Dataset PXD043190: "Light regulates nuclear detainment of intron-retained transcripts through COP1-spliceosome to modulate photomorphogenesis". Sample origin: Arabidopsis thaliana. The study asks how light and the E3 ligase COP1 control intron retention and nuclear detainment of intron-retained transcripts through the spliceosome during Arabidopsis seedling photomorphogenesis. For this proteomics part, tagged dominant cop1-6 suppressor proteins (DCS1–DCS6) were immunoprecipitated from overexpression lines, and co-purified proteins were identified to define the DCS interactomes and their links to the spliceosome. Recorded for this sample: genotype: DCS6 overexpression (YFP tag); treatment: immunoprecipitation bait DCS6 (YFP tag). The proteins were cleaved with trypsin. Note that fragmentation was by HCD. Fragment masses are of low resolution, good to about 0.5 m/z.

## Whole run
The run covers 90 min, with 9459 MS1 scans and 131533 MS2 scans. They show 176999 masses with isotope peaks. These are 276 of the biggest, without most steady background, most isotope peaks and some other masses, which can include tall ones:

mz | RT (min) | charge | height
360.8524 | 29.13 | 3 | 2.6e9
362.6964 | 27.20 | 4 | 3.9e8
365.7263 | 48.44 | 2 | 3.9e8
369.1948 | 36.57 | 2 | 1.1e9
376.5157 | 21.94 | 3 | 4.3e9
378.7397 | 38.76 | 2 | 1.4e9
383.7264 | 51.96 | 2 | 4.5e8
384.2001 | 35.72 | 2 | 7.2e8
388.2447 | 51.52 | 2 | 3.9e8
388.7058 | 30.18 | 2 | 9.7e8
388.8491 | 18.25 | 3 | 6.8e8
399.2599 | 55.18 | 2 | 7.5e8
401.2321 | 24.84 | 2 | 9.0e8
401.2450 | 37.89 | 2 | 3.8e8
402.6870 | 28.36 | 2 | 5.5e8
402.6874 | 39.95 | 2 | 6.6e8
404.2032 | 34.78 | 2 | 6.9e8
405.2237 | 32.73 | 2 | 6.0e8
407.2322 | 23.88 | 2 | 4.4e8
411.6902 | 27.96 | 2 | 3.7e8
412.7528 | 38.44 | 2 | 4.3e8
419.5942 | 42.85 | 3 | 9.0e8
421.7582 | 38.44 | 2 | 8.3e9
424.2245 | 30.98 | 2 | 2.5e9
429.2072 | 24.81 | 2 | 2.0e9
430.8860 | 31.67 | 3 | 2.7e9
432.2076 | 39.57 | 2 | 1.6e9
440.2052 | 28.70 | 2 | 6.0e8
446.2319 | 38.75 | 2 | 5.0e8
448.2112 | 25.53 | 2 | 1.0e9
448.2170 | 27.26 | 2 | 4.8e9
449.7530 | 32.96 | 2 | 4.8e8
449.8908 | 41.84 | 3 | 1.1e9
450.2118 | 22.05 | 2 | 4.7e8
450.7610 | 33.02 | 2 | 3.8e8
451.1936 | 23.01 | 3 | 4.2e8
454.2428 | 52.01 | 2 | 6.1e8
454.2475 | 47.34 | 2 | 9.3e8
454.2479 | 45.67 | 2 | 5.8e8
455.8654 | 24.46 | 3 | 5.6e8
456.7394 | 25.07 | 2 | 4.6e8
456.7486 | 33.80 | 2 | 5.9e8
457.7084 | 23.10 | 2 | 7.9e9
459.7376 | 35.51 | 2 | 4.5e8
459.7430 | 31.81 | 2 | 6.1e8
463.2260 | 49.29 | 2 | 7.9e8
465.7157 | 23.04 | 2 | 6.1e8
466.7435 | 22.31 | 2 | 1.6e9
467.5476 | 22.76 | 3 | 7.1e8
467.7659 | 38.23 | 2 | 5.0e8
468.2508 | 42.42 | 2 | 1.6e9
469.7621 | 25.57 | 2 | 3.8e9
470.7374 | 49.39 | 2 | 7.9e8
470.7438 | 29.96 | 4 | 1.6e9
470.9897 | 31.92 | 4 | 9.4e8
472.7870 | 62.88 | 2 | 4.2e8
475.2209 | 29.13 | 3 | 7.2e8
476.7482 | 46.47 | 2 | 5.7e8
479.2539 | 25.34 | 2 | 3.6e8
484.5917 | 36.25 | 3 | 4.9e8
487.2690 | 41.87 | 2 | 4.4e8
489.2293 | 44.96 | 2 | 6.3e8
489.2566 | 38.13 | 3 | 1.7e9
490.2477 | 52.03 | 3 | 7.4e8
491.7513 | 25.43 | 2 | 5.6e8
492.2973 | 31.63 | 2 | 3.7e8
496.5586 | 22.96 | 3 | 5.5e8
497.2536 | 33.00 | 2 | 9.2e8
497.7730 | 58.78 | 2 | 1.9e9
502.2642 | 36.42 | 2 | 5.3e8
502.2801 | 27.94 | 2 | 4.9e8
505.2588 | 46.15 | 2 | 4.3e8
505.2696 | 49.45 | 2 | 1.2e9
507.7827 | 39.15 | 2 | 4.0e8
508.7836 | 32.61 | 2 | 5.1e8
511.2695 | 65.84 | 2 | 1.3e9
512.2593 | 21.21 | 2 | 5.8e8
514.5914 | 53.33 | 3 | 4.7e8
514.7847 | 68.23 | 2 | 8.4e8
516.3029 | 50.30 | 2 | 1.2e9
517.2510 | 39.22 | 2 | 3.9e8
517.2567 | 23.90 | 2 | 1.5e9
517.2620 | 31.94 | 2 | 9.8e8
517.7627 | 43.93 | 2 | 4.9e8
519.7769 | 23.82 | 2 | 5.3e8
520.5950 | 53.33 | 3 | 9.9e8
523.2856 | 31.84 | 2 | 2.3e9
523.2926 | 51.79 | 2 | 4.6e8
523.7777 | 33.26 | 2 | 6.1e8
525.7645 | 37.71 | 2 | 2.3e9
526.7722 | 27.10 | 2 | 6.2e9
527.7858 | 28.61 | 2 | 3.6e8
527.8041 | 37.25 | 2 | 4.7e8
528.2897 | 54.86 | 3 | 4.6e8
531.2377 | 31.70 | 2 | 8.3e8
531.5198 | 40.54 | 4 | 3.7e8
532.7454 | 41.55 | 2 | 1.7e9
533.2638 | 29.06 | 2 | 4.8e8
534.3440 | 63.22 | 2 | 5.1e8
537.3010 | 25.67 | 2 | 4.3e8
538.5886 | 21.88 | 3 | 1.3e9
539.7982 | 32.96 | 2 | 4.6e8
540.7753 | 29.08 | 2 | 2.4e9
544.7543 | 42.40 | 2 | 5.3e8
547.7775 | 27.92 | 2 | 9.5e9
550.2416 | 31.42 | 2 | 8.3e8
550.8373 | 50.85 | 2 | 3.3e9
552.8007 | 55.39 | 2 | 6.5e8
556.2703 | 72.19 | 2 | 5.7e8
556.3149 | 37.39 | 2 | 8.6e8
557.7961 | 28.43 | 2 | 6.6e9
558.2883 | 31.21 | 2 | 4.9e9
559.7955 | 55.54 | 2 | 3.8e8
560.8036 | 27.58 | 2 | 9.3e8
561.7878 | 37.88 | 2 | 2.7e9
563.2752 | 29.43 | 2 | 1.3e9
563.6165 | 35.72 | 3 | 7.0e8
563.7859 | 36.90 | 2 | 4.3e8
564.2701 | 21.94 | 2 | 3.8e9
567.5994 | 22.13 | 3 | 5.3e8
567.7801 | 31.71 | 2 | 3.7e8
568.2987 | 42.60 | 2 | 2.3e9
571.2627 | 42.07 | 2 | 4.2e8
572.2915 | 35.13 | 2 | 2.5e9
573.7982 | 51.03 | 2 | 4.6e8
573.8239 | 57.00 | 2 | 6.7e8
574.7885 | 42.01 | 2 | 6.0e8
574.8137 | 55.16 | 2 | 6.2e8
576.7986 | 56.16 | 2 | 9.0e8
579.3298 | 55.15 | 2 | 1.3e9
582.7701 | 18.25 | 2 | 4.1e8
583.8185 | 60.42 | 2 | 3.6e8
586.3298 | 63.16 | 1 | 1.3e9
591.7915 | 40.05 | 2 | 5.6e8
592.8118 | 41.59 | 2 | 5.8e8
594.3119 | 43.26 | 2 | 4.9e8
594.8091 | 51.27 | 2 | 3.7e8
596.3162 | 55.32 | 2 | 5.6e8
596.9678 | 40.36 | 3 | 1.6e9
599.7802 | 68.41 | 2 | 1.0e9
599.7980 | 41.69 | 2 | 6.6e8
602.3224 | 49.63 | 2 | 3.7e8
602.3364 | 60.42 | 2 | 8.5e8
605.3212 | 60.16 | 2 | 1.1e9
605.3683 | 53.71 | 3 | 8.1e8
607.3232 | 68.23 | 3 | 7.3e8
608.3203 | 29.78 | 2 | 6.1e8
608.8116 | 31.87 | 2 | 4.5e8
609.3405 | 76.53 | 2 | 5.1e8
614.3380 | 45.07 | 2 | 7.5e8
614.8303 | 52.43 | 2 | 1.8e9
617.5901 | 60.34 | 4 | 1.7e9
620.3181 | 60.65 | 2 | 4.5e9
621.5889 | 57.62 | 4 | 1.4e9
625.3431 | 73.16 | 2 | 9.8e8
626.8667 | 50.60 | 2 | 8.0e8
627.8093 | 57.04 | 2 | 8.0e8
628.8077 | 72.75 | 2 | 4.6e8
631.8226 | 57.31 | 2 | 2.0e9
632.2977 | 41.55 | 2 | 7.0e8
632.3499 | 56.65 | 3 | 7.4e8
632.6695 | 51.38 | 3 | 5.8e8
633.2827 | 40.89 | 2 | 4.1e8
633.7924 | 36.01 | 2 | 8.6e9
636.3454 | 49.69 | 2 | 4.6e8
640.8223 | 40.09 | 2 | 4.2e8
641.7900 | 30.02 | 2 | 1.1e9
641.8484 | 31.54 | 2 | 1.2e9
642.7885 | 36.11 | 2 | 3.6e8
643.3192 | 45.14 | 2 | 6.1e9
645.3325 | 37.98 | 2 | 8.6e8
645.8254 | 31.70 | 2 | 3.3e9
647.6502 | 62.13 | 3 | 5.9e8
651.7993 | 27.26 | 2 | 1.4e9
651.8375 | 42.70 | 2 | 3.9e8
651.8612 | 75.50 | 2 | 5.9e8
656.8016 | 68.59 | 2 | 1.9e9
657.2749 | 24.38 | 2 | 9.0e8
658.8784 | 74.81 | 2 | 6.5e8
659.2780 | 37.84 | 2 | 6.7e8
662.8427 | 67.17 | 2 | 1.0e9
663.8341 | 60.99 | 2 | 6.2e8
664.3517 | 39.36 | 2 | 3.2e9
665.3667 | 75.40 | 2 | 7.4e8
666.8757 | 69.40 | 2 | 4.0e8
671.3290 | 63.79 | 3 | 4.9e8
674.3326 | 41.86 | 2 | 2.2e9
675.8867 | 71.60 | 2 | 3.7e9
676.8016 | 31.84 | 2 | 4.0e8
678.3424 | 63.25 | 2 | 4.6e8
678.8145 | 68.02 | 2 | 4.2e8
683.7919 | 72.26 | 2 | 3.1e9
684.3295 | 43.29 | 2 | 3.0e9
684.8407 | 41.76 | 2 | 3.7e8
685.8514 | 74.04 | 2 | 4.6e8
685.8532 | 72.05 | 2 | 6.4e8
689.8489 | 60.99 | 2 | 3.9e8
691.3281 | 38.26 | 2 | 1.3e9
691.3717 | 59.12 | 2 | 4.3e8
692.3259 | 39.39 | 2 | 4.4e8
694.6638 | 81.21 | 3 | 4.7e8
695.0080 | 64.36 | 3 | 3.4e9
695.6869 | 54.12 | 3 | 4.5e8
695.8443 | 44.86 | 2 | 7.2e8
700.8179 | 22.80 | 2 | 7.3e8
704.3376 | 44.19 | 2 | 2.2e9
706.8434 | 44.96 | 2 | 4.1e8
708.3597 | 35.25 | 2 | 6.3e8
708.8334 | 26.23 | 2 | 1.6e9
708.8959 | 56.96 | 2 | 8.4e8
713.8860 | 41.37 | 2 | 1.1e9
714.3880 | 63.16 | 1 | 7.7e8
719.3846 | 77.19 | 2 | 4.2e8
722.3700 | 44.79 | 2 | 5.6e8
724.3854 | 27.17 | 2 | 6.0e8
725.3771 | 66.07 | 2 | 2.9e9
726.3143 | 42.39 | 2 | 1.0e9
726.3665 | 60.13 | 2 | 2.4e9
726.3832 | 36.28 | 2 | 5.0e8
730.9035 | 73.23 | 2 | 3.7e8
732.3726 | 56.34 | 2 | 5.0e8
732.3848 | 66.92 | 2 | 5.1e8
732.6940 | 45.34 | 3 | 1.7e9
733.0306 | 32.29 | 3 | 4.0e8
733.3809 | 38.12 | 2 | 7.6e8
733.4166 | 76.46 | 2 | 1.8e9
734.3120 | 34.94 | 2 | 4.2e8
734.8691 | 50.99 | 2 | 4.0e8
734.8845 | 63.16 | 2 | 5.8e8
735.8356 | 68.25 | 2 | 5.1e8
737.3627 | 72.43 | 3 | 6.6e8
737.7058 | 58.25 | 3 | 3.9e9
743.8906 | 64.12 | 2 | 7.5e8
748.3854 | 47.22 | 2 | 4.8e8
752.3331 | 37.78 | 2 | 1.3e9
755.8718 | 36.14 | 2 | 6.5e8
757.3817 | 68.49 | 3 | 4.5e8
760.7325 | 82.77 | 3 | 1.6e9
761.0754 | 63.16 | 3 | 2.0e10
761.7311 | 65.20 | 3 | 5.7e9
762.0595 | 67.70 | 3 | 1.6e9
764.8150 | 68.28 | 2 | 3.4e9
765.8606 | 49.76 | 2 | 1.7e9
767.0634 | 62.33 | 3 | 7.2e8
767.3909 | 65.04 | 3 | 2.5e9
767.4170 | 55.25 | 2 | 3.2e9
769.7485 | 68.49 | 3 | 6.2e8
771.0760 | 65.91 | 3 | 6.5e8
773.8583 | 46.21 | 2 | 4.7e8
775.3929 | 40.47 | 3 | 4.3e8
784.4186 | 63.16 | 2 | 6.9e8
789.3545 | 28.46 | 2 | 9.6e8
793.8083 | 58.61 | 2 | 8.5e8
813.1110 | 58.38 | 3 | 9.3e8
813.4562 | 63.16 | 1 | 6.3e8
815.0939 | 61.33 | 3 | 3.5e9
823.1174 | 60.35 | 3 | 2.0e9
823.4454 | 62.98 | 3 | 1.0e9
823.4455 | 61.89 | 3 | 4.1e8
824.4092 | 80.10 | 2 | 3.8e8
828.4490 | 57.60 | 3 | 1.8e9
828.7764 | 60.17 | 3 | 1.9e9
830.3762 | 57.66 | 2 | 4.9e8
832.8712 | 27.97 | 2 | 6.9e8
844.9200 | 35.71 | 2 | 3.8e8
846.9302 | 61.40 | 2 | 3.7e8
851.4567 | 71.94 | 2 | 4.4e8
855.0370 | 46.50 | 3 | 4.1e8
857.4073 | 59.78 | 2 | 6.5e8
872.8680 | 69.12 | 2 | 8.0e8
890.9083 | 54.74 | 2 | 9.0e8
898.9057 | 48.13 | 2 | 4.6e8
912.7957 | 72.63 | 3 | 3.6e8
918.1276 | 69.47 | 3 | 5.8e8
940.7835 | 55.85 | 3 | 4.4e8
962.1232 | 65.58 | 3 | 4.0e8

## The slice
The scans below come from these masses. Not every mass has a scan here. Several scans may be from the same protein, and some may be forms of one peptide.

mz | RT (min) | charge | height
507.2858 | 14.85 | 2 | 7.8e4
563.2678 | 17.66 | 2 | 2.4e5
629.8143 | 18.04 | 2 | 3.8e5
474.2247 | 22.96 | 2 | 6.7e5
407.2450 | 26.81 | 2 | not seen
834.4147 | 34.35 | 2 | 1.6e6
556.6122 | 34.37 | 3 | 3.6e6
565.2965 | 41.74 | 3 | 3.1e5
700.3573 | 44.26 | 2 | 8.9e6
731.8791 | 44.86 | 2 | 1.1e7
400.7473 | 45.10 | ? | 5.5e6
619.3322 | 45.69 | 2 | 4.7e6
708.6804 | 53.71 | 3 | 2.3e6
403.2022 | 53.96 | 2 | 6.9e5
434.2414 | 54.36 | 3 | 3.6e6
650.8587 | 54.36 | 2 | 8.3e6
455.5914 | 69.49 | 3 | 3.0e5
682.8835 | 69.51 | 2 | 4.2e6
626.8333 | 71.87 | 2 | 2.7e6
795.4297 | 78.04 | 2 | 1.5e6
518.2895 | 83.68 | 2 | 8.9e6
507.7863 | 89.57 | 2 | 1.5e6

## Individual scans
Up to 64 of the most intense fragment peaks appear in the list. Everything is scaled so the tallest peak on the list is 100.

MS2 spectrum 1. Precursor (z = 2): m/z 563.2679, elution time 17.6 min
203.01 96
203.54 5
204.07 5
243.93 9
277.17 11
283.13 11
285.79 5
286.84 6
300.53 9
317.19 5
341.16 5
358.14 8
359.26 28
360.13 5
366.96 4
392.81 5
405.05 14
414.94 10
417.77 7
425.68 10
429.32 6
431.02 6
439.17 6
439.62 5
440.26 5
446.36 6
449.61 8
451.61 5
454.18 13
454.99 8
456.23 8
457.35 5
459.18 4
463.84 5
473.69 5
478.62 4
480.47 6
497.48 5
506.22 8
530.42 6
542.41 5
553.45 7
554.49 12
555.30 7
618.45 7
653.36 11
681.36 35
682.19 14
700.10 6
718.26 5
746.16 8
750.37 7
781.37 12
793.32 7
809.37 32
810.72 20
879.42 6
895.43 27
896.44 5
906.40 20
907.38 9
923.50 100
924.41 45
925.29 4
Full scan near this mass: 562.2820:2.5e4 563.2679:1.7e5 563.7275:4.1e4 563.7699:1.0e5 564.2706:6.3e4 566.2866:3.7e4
Putative peptide: SRDPPQQNPS
Confidence: near certain
From: Protein KAKU4 (KAKU4, Q949W6)
Peak assignments:
- y2 +PS, 203.01
- y3 +N, 317.19
- b2 +SR, 243.93
- b3 +D, 359.26
- b5 +PP, 553.45
- b5^2, 277.17
- b6 +Q, 681.36
- b7 +Q, 809.37
- b8 +N, 923.50
- y7-17, 750.37
- b3-18, 341.16
- b4-17, 439.17
- b8-17, 906.40
- a7, 781.37
- a8, 895.43
- y6-17 or a6, 653.36
- precursor-18^2, 554.49
- b3 iso1, 360.13
- b6 iso1, 682.19
- b8-17 iso1, 907.38
- b8 iso1, 924.41

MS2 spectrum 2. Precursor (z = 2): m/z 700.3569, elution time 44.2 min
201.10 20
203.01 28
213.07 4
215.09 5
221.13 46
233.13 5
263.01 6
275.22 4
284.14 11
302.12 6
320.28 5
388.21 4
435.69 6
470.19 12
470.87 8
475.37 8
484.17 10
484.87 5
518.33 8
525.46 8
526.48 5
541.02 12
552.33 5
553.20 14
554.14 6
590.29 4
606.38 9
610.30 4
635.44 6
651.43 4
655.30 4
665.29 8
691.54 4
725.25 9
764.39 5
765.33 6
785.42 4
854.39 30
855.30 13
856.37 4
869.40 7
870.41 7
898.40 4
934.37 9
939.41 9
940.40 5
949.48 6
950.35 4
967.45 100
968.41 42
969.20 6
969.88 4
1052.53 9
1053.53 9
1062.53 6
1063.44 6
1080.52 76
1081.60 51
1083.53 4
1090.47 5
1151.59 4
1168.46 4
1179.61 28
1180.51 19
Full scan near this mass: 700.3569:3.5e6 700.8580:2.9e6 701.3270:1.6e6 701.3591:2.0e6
Putative peptide: TTNVHGDELIVTT
Confidence: near certain
From: Pre-mRNA-processing-splicing factor 8A (PRP8A, Q9SSD2)
Peak assignments:
- y2 +TT, 221.13
- y3 +V, 320.28
- y10, 1083.53
- b2 +TT, 203.01
- b5 +NVH, 553.20
- b6 +G, 610.30
- b7 +D, 725.25
- b8 +E, 854.39
- b9 +L, 967.45
- b10 +I, 1080.52
- b10^2, 541.02
- b11 +V, 1179.61
- y3-18, 302.12
- b9-18, 949.48
- b9-18^2, 475.37
- b10-18, 1062.53
- a4, 388.21
- a9, 939.41
- a10, 1052.53
- a11, 1151.59
- precursor-18^2, 691.54
- b5 iso1, 554.14
- b8 iso1, 855.30
- b9 iso1, 968.41
- b10 iso1, 1081.60
- b11 iso1, 1180.51

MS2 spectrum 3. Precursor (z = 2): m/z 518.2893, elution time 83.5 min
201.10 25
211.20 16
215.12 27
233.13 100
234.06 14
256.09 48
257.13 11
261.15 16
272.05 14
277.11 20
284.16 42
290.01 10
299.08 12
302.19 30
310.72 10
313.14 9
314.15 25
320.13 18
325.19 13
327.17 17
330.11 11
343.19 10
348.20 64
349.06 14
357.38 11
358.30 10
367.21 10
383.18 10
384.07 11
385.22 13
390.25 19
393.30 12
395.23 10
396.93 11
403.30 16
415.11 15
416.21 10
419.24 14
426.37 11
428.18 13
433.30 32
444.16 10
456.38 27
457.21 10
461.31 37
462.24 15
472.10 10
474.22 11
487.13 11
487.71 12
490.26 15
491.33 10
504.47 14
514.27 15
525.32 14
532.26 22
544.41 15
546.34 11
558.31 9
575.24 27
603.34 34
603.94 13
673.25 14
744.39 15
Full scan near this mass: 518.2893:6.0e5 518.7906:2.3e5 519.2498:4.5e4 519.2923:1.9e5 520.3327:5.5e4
Putative peptide: no confident match

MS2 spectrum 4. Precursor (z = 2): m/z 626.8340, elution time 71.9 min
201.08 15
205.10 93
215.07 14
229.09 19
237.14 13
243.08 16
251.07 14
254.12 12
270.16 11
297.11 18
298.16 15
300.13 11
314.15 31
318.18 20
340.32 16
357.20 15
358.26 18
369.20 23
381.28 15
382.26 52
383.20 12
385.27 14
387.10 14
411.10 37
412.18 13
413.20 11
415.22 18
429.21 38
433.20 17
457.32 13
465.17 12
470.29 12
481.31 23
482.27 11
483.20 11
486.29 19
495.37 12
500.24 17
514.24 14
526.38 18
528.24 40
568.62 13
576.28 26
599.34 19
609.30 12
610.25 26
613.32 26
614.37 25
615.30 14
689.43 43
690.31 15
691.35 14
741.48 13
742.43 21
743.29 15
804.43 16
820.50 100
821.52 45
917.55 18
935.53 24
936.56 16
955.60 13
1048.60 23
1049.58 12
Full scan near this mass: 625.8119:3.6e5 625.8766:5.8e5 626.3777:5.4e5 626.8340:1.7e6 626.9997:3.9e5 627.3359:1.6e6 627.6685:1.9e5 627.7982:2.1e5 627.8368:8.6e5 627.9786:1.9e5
Putative peptide: GM[+15.9949]LDPLEVHLL
Confidence: near certain
From: Pre-mRNA-processing-splicing factor 8A (PRP8A, Q9SSD2) (or a close relative)
Peak assignments:
- y3 +HLL, 382.26
- y4 +V, 481.31
- y5 +E, 610.25
- y7 +PL, 820.50
- y7^2, 411.10
- y8 +D, 935.53
- y9 +L, 1048.60
- b2 +GM[+15.9949], 205.10
- b3 +L, 318.18
- b4 +D, 433.20
- y8-18, 917.55
- b3-18, 300.13
- b4-18, 415.22
- y3 iso1, 383.20
- y7 iso1, 821.52
- y8 iso1, 936.56
- y9 iso1, 1049.58

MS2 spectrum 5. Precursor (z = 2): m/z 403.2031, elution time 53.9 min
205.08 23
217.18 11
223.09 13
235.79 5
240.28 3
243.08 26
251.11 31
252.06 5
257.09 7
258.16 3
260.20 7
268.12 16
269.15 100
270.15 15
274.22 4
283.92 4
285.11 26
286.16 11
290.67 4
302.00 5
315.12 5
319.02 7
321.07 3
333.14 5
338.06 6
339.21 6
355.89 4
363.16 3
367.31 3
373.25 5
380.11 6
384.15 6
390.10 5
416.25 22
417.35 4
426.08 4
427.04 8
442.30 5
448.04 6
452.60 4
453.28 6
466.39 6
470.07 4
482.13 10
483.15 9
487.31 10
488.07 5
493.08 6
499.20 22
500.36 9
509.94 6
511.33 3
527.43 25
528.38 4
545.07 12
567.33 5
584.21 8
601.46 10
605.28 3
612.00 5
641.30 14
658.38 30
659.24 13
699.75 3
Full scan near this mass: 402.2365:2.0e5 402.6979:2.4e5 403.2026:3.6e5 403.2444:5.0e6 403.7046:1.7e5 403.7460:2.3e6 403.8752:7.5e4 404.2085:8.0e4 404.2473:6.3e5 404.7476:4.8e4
Putative peptide: FGNAFHL
Confidence: near certain
From: Pre-mRNA-processing-splicing factor 8A (PRP8A, Q9SSD2) (or a close relative)
Peak assignments:
- y2 +HL, 269.15
- y3 +F, 416.25
- y4 +A, 487.31
- y5 +N, 601.46
- y6 +G, 658.38
- b2 +FG, 205.08
- y2-18, 251.11
- y6-17, 641.30
- b4-17, 373.25
- y3 iso1, 417.35
- y6 iso1, 659.24

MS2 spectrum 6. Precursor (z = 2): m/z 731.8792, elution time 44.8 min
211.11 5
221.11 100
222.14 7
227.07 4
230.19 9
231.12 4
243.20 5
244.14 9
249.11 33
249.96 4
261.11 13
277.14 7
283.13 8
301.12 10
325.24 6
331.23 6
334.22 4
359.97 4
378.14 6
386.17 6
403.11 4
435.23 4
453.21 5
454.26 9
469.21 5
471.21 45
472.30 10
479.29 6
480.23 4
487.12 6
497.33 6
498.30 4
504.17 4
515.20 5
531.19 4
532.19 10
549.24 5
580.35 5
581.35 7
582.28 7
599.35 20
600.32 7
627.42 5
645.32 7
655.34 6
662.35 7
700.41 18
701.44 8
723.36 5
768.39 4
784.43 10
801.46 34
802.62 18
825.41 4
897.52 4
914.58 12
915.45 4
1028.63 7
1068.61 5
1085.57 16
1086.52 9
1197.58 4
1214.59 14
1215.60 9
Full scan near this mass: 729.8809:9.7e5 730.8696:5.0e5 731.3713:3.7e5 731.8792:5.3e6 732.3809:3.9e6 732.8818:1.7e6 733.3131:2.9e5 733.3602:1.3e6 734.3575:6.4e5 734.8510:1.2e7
Putative peptide: TFEGNLTTKPINGA
Confidence: near certain
From: Pre-mRNA-processing-splicing factor 8A (PRP8A, Q9SSD2)
Peak assignments:
- y3 +NGA, 261.11
- y5 +PI, 471.21
- y6 +K, 599.35
- y7 +T, 700.41
- y8 +T, 801.46
- y9 +L, 914.58
- y10 +N, 1028.63
- y11 +G, 1085.57
- y12 +E, 1214.59
- b2 +TF, 249.11
- b3 +E, 378.14
- b4 +G, 435.23
- b5 +N, 549.24
- b6 +L, 662.35
- y3-18, 243.20
- y3-17, 244.14
- y5-18, 453.21
- y5-17, 454.26
- y6-18, 581.35
- y8-17, 784.43
- y9-17, 897.52
- y11-17, 1068.61
- y12-17, 1197.58
- b5-18, 531.19
- b5-17, 532.19
- b6-17, 645.32
- a2, 221.11
- y5 iso1, 472.30
- y6 iso1, 600.32
- y7 iso1, 701.44
- y8 iso1, 802.62
- y9 iso1, 915.45
- y11 iso1, 1086.52
- y12 iso1, 1215.60

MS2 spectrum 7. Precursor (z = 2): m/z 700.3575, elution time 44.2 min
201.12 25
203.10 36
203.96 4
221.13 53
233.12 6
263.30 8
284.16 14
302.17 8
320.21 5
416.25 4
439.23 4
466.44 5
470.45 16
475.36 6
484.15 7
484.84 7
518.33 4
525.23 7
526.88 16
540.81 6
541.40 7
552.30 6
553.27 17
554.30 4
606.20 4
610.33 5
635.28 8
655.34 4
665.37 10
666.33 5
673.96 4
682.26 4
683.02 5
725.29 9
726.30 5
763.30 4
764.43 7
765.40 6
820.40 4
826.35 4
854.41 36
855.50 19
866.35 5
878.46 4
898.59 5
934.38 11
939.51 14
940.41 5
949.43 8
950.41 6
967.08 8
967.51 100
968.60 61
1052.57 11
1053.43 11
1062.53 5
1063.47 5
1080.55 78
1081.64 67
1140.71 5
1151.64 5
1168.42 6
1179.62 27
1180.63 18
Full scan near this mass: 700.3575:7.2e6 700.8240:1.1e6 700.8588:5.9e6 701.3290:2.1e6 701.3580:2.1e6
The same precursor as scan 2 and at about the same time. The peaks in common include that scan's b6, b7, b8, b9, b10, b11, y2 and y3.
Putative peptide: TTNVHGDELIVTT
Confidence: near certain
From: Pre-mRNA-processing-splicing factor 8A (PRP8A, Q9SSD2)
Peak assignments:
- y2 +TT, 221.13
- y3 +V, 320.21
- b2 +TT, 203.10
- b4 +NV, 416.25
- b5 +H, 553.27
- b6 +G, 610.33
- b7 +D, 725.29
- b8 +E, 854.41
- b9 +L, 967.51
- b10 +I, 1080.55
- b11 +V, 1179.62
- y3-18, 302.17
- b9-18, 949.43
- b10-18, 1062.53
- a5, 525.23
- a8, 826.35
- a9, 939.51
- a10, 1052.57
- a11, 1151.64
- b5 iso1, 554.30
- b7 iso1, 726.30
- b8 iso1, 855.50
- b9 iso1, 968.60
- b10 iso1, 1081.64

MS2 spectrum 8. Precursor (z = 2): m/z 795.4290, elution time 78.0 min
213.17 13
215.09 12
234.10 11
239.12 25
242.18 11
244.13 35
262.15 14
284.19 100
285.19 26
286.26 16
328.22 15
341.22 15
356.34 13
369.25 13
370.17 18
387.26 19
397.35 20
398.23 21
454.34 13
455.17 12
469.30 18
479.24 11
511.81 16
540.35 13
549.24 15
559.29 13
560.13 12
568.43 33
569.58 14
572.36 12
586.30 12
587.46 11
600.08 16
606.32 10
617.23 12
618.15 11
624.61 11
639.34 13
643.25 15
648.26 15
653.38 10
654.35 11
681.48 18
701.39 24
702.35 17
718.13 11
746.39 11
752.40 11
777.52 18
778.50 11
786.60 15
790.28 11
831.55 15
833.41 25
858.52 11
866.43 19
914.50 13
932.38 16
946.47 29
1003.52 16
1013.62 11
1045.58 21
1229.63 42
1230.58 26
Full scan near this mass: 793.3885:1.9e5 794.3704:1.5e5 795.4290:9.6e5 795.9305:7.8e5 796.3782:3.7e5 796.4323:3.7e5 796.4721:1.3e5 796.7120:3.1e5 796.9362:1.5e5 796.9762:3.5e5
Putative peptide: ALVIGGGIANFTDVAAT
Confidence: near certain
From: ATP-citrate synthase alpha chain protein 1 (ACLA-1, Q9SGY2) (or a close relative)
Peak assignments:
- y3 +AAT, 262.15
- b3 +ALV, 284.19
- b4 +I, 397.35
- b5 +G, 454.34
- b7 +GG, 568.43
- b8 +I, 681.48
- b11 +ANF, 1013.62
- b13 +TD, 1229.63
- y3-18, 244.13
- y6-18, 559.29
- a4, 369.25
- a7, 540.35
- precursor-18^2, 786.60
- b7 iso1, 569.58
- b13 iso1, 1230.58

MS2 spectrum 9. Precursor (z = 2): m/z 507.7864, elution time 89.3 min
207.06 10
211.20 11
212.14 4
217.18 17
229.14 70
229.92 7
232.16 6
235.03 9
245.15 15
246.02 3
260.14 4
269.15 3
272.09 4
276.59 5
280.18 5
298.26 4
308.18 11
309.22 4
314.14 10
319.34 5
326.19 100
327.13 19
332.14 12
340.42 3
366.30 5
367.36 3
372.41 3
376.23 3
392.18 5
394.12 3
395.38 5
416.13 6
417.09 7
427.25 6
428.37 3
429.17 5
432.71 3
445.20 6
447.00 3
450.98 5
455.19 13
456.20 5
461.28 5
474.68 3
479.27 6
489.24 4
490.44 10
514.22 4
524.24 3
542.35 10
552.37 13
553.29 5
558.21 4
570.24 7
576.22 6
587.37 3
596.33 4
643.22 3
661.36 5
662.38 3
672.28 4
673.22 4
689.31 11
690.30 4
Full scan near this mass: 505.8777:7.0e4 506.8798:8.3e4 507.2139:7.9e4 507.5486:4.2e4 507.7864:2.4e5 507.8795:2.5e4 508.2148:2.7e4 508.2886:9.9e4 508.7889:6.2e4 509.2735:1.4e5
Putative peptide: FSPIPFPPL
Confidence: near certain
From: Pre-mRNA-processing-splicing factor 8A (PRP8A, Q9SSD2)
Peak assignments:
- y2 +PL, 229.14
- y3 +P, 326.19
- y5 +PF, 570.24
- b2 +FS, 235.03
- b3 +P, 332.14
- b4 +I, 445.20
- b5 +P, 542.35
- b6 +F, 689.31
- y2-18, 211.20
- y3-18, 308.18
- y4-18, 455.19
- b2-18, 217.18
- b3-18, 314.14
- b4-18, 427.25
- b5-18, 524.24
- a2, 207.06
- y4-18 iso1, 456.20
- b6 iso1, 690.30

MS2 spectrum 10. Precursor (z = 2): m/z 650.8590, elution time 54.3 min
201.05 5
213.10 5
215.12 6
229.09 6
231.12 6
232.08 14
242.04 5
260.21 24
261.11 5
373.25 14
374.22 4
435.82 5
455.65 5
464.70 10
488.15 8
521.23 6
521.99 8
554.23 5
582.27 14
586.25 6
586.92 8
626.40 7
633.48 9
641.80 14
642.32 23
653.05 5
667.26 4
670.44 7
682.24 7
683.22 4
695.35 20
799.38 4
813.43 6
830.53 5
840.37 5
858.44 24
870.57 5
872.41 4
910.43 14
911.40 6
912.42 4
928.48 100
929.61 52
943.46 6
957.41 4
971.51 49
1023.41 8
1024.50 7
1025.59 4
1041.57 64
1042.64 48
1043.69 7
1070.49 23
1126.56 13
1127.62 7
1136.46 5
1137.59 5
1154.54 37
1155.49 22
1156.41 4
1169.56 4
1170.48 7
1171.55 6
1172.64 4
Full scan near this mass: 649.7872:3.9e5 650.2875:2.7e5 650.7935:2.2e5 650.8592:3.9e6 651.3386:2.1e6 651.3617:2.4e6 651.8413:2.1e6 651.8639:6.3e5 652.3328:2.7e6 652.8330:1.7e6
Putative peptide: EEGDRLIDIIK
Confidence: near certain
From: Protein KAKU4 (KAKU4, Q949W6)
Peak assignments:
- y2 +IK, 260.21
- y3 +I, 373.25
- y4 +D, 488.15
- y7 +RLI, 870.57
- y7^2, 435.82
- y9 +GD, 1042.64
- b7, 813.43
- b8 +D, 928.48
- b8^2, 464.70
- b9 +I, 1041.57
- b10 +I, 1154.54
- b6-18, 682.24
- b8-18, 910.43
- b9-18, 1023.41
- b10-18, 1136.46
- a2, 231.12
- a10, 1126.56
- precursor-18^2, 641.80
- y3 iso1, 374.22
- b8 iso1, 929.61
- y9 iso1, 1043.69
- b10 iso1, 1155.49

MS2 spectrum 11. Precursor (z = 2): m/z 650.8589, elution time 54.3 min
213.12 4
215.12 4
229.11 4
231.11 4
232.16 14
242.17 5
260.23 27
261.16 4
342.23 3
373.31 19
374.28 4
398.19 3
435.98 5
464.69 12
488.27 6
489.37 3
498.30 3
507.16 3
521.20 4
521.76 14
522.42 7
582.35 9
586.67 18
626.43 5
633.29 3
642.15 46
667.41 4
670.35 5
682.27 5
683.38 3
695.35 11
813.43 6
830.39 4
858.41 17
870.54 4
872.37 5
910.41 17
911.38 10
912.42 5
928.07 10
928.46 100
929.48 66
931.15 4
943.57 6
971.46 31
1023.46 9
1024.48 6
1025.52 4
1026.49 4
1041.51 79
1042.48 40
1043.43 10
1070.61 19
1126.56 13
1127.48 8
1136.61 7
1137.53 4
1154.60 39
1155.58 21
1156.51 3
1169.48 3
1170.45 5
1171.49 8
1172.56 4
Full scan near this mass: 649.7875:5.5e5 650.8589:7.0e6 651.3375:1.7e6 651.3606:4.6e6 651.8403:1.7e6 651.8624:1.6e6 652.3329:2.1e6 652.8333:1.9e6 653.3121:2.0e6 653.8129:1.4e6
The same precursor as scan 10 and at about the same time. Recurring here: scan 10's b8^2, b9, b10, y2, y3, y4, y7 and y7^2.
Putative peptide: EEGDRLIDIIK
Confidence: near certain
From: Protein KAKU4 (KAKU4, Q949W6)
Peak assignments:
- y2 +IK, 260.23
- y3 +I, 373.31
- y4 +D, 488.27
- y7 +RLI, 870.54
- y7^2, 435.98
- y10^2 +EGD, 586.67
- b7, 813.43
- b8 +D, 928.46
- b8^2, 464.69
- b9 +I, 1041.51
- b10 +I, 1154.60
- y2-18, 242.17
- b6-18, 682.27
- b8-18, 910.41
- b9-18, 1023.46
- b10-18, 1136.61
- a2, 231.11
- y9^2 or b9^2, 521.76
- precursor-18^2, 642.15
- y3 iso1, 374.28
- b8 iso1, 929.48
- b10 iso1, 1155.58

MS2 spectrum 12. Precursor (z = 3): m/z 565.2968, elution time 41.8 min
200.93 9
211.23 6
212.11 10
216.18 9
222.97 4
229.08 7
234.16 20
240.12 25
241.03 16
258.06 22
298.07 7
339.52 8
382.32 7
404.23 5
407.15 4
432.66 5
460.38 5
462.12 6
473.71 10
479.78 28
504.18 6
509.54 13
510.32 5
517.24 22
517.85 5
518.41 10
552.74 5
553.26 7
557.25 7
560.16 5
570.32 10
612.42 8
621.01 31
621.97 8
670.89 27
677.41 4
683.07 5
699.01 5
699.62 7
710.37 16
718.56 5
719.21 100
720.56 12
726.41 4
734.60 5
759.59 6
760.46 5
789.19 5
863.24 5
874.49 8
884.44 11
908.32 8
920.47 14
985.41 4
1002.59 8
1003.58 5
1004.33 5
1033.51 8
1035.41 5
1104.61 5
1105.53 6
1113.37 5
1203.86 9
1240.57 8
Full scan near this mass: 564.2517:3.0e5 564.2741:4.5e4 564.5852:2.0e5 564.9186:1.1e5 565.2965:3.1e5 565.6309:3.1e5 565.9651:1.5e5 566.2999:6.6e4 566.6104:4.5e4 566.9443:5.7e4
Putative peptide: EQPVTHQDLELAVSK
Confidence: near certain
From: Protein SEEDLING PLASTID DEVELOPMENT 1 (SPD1, F4J3R7)
Peak assignments:
- y2 +SK, 234.16
- y4 +AV, 404.23
- y5 +L, 517.24
- y7 +LE, 759.59
- y8 +D, 874.49
- y9 +Q, 1002.59
- y10^2 +H, 570.32
- y11 +T, 1240.57
- y11^2, 621.01
- y13^2 +PV, 719.21
- y13^3, 479.78
- b2 +EQ, 258.06
- y2-18, 216.18
- b2-18, 240.12
- y13-17^2 or y13-18^2, 710.37
- y9 iso1, 1003.58

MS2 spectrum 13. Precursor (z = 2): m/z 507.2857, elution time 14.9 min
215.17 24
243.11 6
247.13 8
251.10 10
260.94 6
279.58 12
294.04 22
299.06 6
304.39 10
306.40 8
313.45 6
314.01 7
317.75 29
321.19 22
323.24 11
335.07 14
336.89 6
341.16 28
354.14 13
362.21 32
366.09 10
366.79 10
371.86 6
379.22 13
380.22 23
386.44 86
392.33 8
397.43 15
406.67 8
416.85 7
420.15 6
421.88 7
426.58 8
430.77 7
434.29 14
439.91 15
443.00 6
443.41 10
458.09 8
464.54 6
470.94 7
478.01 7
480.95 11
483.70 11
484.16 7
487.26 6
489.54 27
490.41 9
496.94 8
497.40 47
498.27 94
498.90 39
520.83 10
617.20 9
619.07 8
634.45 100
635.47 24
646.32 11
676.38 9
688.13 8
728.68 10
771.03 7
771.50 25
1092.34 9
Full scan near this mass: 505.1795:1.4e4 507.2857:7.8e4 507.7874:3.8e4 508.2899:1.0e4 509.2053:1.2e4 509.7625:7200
Putative peptide: ELHHRPPK
Confidence: near certain
From: Pre-mRNA-processing-splicing factor 8A (PRP8A, Q9SSD2) (or a close relative)
Peak assignments:
- y3 +PPK, 341.16
- y4 +R, 497.40
- y5 +H, 634.45
- y5^2, 317.75
- y6 +H, 771.50
- y6^2, 386.44
- y7^2 +L, 443.00
- b2 +EL, 243.11
- b3 +H, 380.22
- y3-18, 323.24
- b3-18, 362.21
- a2, 215.17
- precursor-18^2, 498.27
- y5 iso1, 635.47

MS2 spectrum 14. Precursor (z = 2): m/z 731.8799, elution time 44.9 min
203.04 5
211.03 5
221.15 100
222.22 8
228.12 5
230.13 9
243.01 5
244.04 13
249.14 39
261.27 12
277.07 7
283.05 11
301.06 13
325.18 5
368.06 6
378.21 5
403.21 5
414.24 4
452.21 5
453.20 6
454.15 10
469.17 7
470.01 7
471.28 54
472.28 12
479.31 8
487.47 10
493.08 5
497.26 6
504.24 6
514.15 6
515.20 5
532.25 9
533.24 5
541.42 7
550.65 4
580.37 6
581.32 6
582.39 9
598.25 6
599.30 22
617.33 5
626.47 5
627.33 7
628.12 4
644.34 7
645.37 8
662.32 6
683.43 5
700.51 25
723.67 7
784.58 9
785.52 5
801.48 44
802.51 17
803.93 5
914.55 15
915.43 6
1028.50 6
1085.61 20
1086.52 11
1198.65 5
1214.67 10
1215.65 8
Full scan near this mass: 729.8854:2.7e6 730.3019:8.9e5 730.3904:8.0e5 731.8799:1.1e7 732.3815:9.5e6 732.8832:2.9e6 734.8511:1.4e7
Same precursor as scan 6 and at about the same time. The peaks in common include scan 6's y5, y6, y7, y8, y9, y10, y11 and y12.
Putative peptide: TFEGNLTTKPINGA
Confidence: near certain
From: Pre-mRNA-processing-splicing factor 8A (PRP8A, Q9SSD2)
Peak assignments:
- y3 +NGA, 261.27
- y5 +PI, 471.28
- y6 +K, 599.30
- y7 +T, 700.51
- y8 +T, 801.48
- y9 +L, 914.55
- y10 +N, 1028.50
- y11 +G, 1085.61
- y12 +E, 1214.67
- b2 +TF, 249.14
- b3 +E, 378.21
- b6 +GNL, 662.32
- y3-17, 244.04
- y5-18, 453.20
- y6-18, 581.32
- y6-17, 582.39
- y7-17, 683.43
- b5-17, 532.25
- b6-18, 644.34
- b6-17, 645.37
- a2, 221.15
- y5 iso1, 472.28
- y8 iso1, 802.51
- y9 iso1, 915.43
- y11 iso1, 1086.52
- y12 iso1, 1215.65

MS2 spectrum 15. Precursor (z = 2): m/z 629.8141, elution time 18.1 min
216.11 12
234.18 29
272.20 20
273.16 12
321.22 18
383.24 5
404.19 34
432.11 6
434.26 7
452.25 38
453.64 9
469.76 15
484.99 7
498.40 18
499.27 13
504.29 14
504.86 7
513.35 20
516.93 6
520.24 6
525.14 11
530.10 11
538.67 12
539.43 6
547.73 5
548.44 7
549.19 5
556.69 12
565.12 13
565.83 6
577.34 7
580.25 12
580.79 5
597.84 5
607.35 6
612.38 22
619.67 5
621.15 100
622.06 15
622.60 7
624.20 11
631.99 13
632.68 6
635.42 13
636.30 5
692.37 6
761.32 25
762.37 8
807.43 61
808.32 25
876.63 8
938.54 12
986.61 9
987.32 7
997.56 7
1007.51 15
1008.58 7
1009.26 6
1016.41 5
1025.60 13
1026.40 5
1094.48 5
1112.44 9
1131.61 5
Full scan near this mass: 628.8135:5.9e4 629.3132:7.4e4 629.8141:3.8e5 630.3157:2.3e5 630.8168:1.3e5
Putative peptide: IIRDHGDMSSK
Confidence: near certain
From: Pre-mRNA-processing-splicing factor 8A (PRP8A, Q9SSD2) (or a close relative)
Peak assignments:
- y2 +SK, 234.18
- y3 +S, 321.22
- y4 +M, 452.25
- y6 +GD, 624.20
- y7 +H, 761.32
- y9^2 +RD, 516.93
- b3 +IIR, 383.24
- b4 +D, 498.40
- b5 +H, 635.42
- b6 +G, 692.37
- b7 +D, 807.43
- b7^2, 404.19
- b8 +M, 938.54
- b8^2, 469.76
- b9 +S, 1025.60
- b9^2, 513.35
- b10 +S, 1112.44
- y2-18, 216.11
- y4-18, 434.26
- b9-18, 1007.51
- b10-18, 1094.48
- a9, 997.56
- precursor-18^2, 621.15
- b5 iso1, 636.30
- y7 iso1, 762.37
- b7 iso1, 808.32

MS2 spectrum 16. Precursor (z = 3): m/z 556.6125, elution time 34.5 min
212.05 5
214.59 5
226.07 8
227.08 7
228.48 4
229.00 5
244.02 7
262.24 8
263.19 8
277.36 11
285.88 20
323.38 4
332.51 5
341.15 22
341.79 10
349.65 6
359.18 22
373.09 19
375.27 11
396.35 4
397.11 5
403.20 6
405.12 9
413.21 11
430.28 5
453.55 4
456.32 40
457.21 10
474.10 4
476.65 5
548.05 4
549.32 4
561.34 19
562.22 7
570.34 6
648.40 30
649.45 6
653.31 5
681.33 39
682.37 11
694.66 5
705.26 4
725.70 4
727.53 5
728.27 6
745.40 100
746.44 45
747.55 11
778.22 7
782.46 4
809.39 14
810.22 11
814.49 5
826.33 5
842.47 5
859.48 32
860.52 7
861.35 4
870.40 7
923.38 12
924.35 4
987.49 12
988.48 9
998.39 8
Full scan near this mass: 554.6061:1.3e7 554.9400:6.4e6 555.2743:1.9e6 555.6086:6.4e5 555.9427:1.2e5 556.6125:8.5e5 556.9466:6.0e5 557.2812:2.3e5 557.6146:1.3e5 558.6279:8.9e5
Relative to scan 1, this peptide measures about 542.29 Da heavier. Shared peaks include that scan's b3, b5^2, b6, b7 and b8. Shifted by that mass: that scan's y2 to 745.40 (y6 here), y3 to 859.48 (y7 here).
Putative peptide: SRDPPQQNPSWISR
Confidence: near certain
From: Protein KAKU4 (KAKU4, Q949W6)
Peak assignments:
- y2 +SR, 262.24
- y3 +I, 375.27
- y4 +W, 561.34
- y5 +S, 648.40
- y6 +P, 745.40
- y7 +N, 859.48
- y7^2, 430.28
- y8 +Q, 987.49
- b3 +SRD, 359.18
- b4 +P, 456.32
- b5^2 +P, 277.36
- b6 +Q, 681.33
- b7 +Q, 809.39
- b7^2, 405.12
- b8 +N, 923.38
- y7-17, 842.47
- b2-18, 226.07
- a6, 653.31
- b3-18 or b6^2, 341.15
- b4 iso1, 457.21
- y4 iso1, 562.22
- y5 iso1, 649.45
- b6 iso1, 682.37
- y6 iso1, 746.44
- y7 iso1, 860.52
- b8 iso1, 924.35
- y8 iso1, 988.48

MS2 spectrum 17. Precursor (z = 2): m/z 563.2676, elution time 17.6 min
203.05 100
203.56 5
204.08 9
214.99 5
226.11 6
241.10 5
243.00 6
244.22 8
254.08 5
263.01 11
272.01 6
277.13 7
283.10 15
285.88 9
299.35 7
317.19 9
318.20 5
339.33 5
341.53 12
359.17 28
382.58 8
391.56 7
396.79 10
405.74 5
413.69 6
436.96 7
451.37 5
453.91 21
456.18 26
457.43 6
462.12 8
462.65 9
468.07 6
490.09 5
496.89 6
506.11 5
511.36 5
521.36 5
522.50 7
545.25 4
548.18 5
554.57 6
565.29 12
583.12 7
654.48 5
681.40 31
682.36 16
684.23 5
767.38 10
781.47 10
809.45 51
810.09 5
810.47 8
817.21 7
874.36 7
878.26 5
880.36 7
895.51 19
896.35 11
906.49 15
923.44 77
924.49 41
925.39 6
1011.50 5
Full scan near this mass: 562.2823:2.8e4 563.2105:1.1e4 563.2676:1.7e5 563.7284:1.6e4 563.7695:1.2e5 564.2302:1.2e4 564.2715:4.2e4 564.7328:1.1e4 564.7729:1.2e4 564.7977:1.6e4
Same precursor as scan 1 and at about the same time. The peaks in common include that scan's b2, b3, b6, b7, b8, y2 and y3.
Putative peptide: SRDPPQQNPS
Confidence: near certain
From: Protein KAKU4 (KAKU4, Q949W6)
Peak assignments:
- y2 +PS, 203.05
- y3 +N, 317.19
- y7, 767.38
- b2 +SR, 244.22
- b3 +D, 359.17
- b4 +P, 456.18
- b6 +PQ, 681.40
- b7 +Q, 809.45
- b8 +N, 923.44
- b2-18, 226.11
- b8-17, 906.49
- b6 iso1, 682.36
- b8 iso1, 924.49

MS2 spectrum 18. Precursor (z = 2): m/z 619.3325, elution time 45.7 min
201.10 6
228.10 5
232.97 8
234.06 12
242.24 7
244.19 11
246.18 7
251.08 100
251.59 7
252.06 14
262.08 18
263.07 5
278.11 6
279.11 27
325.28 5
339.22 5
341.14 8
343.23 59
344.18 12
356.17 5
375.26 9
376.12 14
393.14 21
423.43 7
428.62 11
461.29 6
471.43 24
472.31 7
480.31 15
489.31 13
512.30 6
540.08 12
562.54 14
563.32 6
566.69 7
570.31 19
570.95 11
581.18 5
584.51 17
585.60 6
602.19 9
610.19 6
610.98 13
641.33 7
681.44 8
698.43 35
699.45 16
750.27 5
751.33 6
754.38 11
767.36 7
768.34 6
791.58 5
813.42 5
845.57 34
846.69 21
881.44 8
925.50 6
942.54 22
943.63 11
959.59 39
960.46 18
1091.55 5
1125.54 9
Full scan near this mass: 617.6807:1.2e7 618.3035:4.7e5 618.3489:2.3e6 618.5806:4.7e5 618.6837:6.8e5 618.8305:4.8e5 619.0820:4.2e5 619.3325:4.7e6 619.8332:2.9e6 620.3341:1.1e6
Putative peptide: DYNFNLKPVK
Confidence: near certain
From: Pre-mRNA-processing-splicing factor 8A (PRP8A, Q9SSD2) (or a close relative)
Peak assignments:
- y2 +VK, 246.18
- y3 +P, 343.23
- y4 +K, 471.43
- y5 +L, 584.51
- y6 +N, 698.43
- y7 +F, 845.57
- y7^2, 423.43
- y8 +N, 959.59
- y8^2, 480.31
- b2 +DY, 279.11
- b3 +N, 393.14
- b4 +F, 540.08
- b6 +NL, 767.36
- b9 +KPV, 1091.55
- y2-18, 228.10
- y3-18, 325.28
- y6-17, 681.44
- y8-17, 942.54
- b3-18, 375.26
- b3-17, 376.12
- b6-17, 750.27
- a2, 251.08
- a4, 512.30
- y4 iso1, 472.31
- y5 iso1, 585.60
- y6 iso1, 699.45
- y7 iso1, 846.69
- y8-17 iso1, 943.63
- y8 iso1, 960.46

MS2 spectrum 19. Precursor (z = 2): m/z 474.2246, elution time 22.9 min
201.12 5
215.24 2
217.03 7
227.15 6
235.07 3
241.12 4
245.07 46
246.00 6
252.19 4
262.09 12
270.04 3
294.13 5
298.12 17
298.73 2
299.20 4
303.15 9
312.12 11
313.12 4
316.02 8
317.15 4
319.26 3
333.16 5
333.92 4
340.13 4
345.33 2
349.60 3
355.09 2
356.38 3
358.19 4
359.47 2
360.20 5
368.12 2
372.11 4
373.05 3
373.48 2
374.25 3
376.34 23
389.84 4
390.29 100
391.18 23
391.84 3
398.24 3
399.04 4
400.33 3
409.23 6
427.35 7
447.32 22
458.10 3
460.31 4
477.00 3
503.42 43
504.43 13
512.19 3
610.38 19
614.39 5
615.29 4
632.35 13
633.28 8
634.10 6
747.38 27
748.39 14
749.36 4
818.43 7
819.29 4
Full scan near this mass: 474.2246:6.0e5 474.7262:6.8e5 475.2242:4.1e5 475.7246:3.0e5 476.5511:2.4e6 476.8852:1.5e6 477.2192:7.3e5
Putative peptide: EADEIGASR
Confidence: near certain
From: Protein KAKU4 (KAKU4, Q949W6)
Peak assignments:
- y2 +SR, 262.09
- y3 +A, 333.16
- y4 +G, 390.29
- y5 +I, 503.42
- y6 +E, 632.35
- y7 +D, 747.38
- y8 +A, 818.43
- b2 +EA, 201.12
- y2-17, 245.07
- y6-18, 614.39
- b3-18, 298.12
- y4 iso1, 391.18
- y5 iso1, 504.43
- y7 iso1, 748.39
- y8 iso1, 819.29

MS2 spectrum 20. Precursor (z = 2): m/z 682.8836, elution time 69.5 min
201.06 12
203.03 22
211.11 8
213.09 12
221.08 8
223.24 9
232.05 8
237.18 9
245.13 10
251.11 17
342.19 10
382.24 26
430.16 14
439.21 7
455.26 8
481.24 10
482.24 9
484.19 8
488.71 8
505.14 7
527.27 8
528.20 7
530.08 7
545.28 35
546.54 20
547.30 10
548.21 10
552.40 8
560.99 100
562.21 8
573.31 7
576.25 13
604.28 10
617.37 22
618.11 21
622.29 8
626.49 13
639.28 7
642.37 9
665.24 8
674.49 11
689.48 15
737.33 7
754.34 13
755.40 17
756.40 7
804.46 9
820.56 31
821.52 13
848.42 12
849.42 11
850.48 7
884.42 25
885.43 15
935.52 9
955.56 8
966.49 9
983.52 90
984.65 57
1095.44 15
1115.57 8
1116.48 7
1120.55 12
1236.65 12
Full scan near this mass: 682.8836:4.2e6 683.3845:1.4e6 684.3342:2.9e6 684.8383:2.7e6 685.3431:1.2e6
Relative to scan 4, this peptide measures about 112.10 Da heavier. The peaks in common include scan 4's y3, y4, y7 and y8. Shifted by that mass: that scan's b3 to 430.16 (b4 here), b4 to 545.28 (b5 here).
Putative peptide: KGMLDPLEVHLL
Confidence: near certain
From: Pre-mRNA-processing-splicing factor 8A (PRP8A, Q9SSD2) (or a close relative)
Peak assignments:
- y2 +LL, 245.13
- y3 +H, 382.24
- y4 +V, 481.24
- y7 +PLE, 820.56
- y8 +D, 935.52
- y11 +GML, 1236.65
- b4, 430.16
- b5 +D, 545.28
- b6 +P, 642.37
- b7 +L, 755.40
- b8 +E, 884.42
- b9 +V, 983.52
- b10 +H, 1120.55
- b10^2, 560.99
- b11^2 +L, 617.37
- b5-18, 527.27
- b7-18, 737.33
- b9-17, 966.49
- a9, 955.56
- b7 iso1, 756.40
- y7 iso1, 821.52
- b8 iso1, 885.43
- b9 iso1, 984.65

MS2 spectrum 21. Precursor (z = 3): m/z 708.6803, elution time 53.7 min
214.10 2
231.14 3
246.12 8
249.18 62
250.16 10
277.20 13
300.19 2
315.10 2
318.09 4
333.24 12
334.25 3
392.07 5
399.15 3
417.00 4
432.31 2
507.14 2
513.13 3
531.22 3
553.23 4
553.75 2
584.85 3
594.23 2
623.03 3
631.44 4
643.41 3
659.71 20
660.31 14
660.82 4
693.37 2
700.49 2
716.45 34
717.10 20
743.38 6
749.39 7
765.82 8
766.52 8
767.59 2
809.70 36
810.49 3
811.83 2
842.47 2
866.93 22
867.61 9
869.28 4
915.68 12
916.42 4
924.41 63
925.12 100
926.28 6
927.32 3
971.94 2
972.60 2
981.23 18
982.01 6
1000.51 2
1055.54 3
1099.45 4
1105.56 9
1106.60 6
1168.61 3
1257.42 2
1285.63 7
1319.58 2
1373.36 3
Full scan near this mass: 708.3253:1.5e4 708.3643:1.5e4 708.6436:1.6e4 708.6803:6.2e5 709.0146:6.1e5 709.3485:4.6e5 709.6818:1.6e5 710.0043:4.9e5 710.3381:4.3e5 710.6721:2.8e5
Putative peptide: YLDDSVLGRPGSDGEMVSVK
Confidence: near certain
From: At1g13730 (At1g13730, Q9LMX6)
Peak assignments:
- y2 +VK, 246.12
- y3 +S, 333.24
- y4 +V, 432.31
- y7 +GEM, 749.39
- y11, 1105.56
- y11^2, 553.23
- y13^2 +GR, 659.71
- y14^2 +L, 716.45
- y16^2 +SV, 809.70
- y17^2 +D, 866.93
- y18^2 +D, 924.41
- y19^2 +L, 981.23
- b2 +YL, 277.20
- b3 +D, 392.07
- b4 +D, 507.14
- b5 +S, 594.23
- b6 +V, 693.37
- b14^2, 717.10
- y18-18^2, 915.68
- a2, 249.18
- y11 iso1, 1106.60

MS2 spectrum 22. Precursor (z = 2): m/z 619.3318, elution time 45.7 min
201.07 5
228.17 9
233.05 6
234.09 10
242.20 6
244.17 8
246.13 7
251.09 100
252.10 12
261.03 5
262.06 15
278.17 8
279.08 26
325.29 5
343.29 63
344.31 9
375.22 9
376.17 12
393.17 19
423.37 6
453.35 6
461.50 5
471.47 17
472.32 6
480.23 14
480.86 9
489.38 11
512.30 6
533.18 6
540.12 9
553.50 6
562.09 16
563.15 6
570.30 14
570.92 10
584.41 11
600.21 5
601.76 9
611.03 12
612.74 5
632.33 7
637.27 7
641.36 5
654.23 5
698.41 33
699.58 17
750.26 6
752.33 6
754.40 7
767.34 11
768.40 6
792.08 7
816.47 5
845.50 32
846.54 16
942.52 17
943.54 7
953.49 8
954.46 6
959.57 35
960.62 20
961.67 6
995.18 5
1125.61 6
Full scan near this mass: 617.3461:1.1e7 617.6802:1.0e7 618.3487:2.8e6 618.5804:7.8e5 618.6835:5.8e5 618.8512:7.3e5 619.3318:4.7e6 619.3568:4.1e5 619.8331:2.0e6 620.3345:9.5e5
Same precursor as scan 18 and at about the same time. Shared peaks include scan 18's y3, y4, y5, y6, y7, y7^2, y8 and y8^2.
Putative peptide: DYNFNLKPVK
Confidence: near certain
From: Pre-mRNA-processing-splicing factor 8A (PRP8A, Q9SSD2) (or a close relative)
Peak assignments:
- y2 +VK, 246.13
- y3 +P, 343.29
- y4 +K, 471.47
- y5 +L, 584.41
- y6 +N, 698.41
- y7 +F, 845.50
- y7^2, 423.37
- y8 +N, 959.57
- y8^2, 480.23
- y9^2 +Y, 562.09
- b2 +DY, 279.08
- b3 +N, 393.17
- b4 +F, 540.12
- b5 +N, 654.23
- b6 +L, 767.34
- y2-18, 228.17
- y3-18, 325.29
- y4-18, 453.35
- y8-17, 942.52
- b2-18, 261.03
- b3-18, 375.22
- b3-17, 376.17
- b5-17, 637.27
- b6-17, 750.26
- a2, 251.09
- a4, 512.30
- y4 iso1, 472.32
- y6 iso1, 699.58
- b6 iso1, 768.40
- y7 iso1, 846.54
- y8-17 iso1, 943.54
- y8 iso1, 960.62

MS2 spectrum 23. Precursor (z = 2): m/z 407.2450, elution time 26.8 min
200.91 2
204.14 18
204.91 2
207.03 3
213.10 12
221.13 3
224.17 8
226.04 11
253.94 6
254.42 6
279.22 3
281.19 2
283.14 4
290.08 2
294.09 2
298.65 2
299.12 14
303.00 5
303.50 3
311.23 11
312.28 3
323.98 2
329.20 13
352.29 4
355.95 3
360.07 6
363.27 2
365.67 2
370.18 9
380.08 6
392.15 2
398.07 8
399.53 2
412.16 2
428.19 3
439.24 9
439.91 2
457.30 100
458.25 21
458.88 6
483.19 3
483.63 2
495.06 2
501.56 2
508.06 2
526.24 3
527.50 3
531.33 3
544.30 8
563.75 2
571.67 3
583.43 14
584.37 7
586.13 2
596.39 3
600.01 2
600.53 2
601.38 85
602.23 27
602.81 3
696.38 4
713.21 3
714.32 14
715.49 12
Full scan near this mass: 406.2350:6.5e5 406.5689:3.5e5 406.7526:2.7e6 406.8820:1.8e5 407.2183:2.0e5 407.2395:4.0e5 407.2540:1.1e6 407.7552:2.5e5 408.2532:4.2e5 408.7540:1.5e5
Putative peptide: VIGSPGVGK
Confidence: near certain
From: Protein SEEDLING PLASTID DEVELOPMENT 1 (SPD1, F4J3R7)
Peak assignments:
- y2 +GK, 204.14
- y5 +PGV, 457.30
- y6 +S, 544.30
- y7 +G, 601.38
- y8 +I, 714.32
- b2 +VI, 213.10
- y6-18, 526.24
- y8-18, 696.38
- a4, 329.20
- y5 iso1, 458.25
- y7 iso1, 602.23

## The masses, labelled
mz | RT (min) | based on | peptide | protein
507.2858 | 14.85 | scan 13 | ELHHRPPK | PRP8A (or a close relative)
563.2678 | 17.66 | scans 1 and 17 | SRDPPQQNPS | KAKU4
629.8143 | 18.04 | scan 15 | IIRDHGDMSSK | PRP8A (or a close relative)
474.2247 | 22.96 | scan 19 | EADEIGASR | KAKU4
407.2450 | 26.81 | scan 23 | VIGSPGVGK | SPD1
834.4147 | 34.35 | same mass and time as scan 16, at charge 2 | SRDPPQQNPSWISR | KAKU4
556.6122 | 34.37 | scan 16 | SRDPPQQNPSWISR | KAKU4
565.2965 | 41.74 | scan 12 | EQPVTHQDLELAVSK | SPD1
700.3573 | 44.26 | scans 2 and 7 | TTNVHGDELIVTT | PRP8A
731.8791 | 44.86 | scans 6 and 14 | TFEGNLTTKPINGA | PRP8A
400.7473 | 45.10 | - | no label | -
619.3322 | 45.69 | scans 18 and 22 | DYNFNLKPVK | PRP8A (or a close relative)
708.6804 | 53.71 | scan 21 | YLDDSVLGRPGSDGEMVSVK | At1g13730 (Q9LMX6)
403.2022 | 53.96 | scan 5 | FGNAFHL | PRP8A (or a close relative)
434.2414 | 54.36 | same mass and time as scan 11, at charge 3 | EEGDRLIDIIK | KAKU4
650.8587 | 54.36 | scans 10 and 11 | EEGDRLIDIIK | KAKU4
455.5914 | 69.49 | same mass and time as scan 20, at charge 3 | KGMLDPLEVHLL | PRP8A (or a close relative)
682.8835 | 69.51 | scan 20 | KGMLDPLEVHLL | PRP8A (or a close relative)
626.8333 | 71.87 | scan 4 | GM[+15.9949]LDPLEVHLL | PRP8A (or a close relative)
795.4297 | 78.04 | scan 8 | ALVIGGGIANFTDVAAT | ACLA-1 (or a close relative)
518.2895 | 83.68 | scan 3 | no label | -
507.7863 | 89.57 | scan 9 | FSPIPFPPL | PRP8A

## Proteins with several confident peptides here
- Scans 1, 10, 11, 16, 17 and 19: 4 peptides of Protein KAKU4 (KAKU4, Q949W6). These scans cover residues 40-53, 139-149 and 444-452 of its 485 residues.
- Scans 2, 4, 5, 6, 7, 9, 13, 14, 15, 18, 20 and 22: 9 peptides of Pre-mRNA-processing-splicing factor 8A (PRP8A, Q9SSD2). These scans cover residues 93-103, 481-488, 542-551, 563-569, 845-853, 1817-1830, 1890-1901 and 2070-2082 of its 2359 residues. 6 of the peptides could also come from a close relative.
- Scans 12 and 23: 2 peptides of Protein SEEDLING PLASTID DEVELOPMENT 1 (SPD1, F4J3R7). These scans cover residues 145-159 and 218-226 of its 684 residues.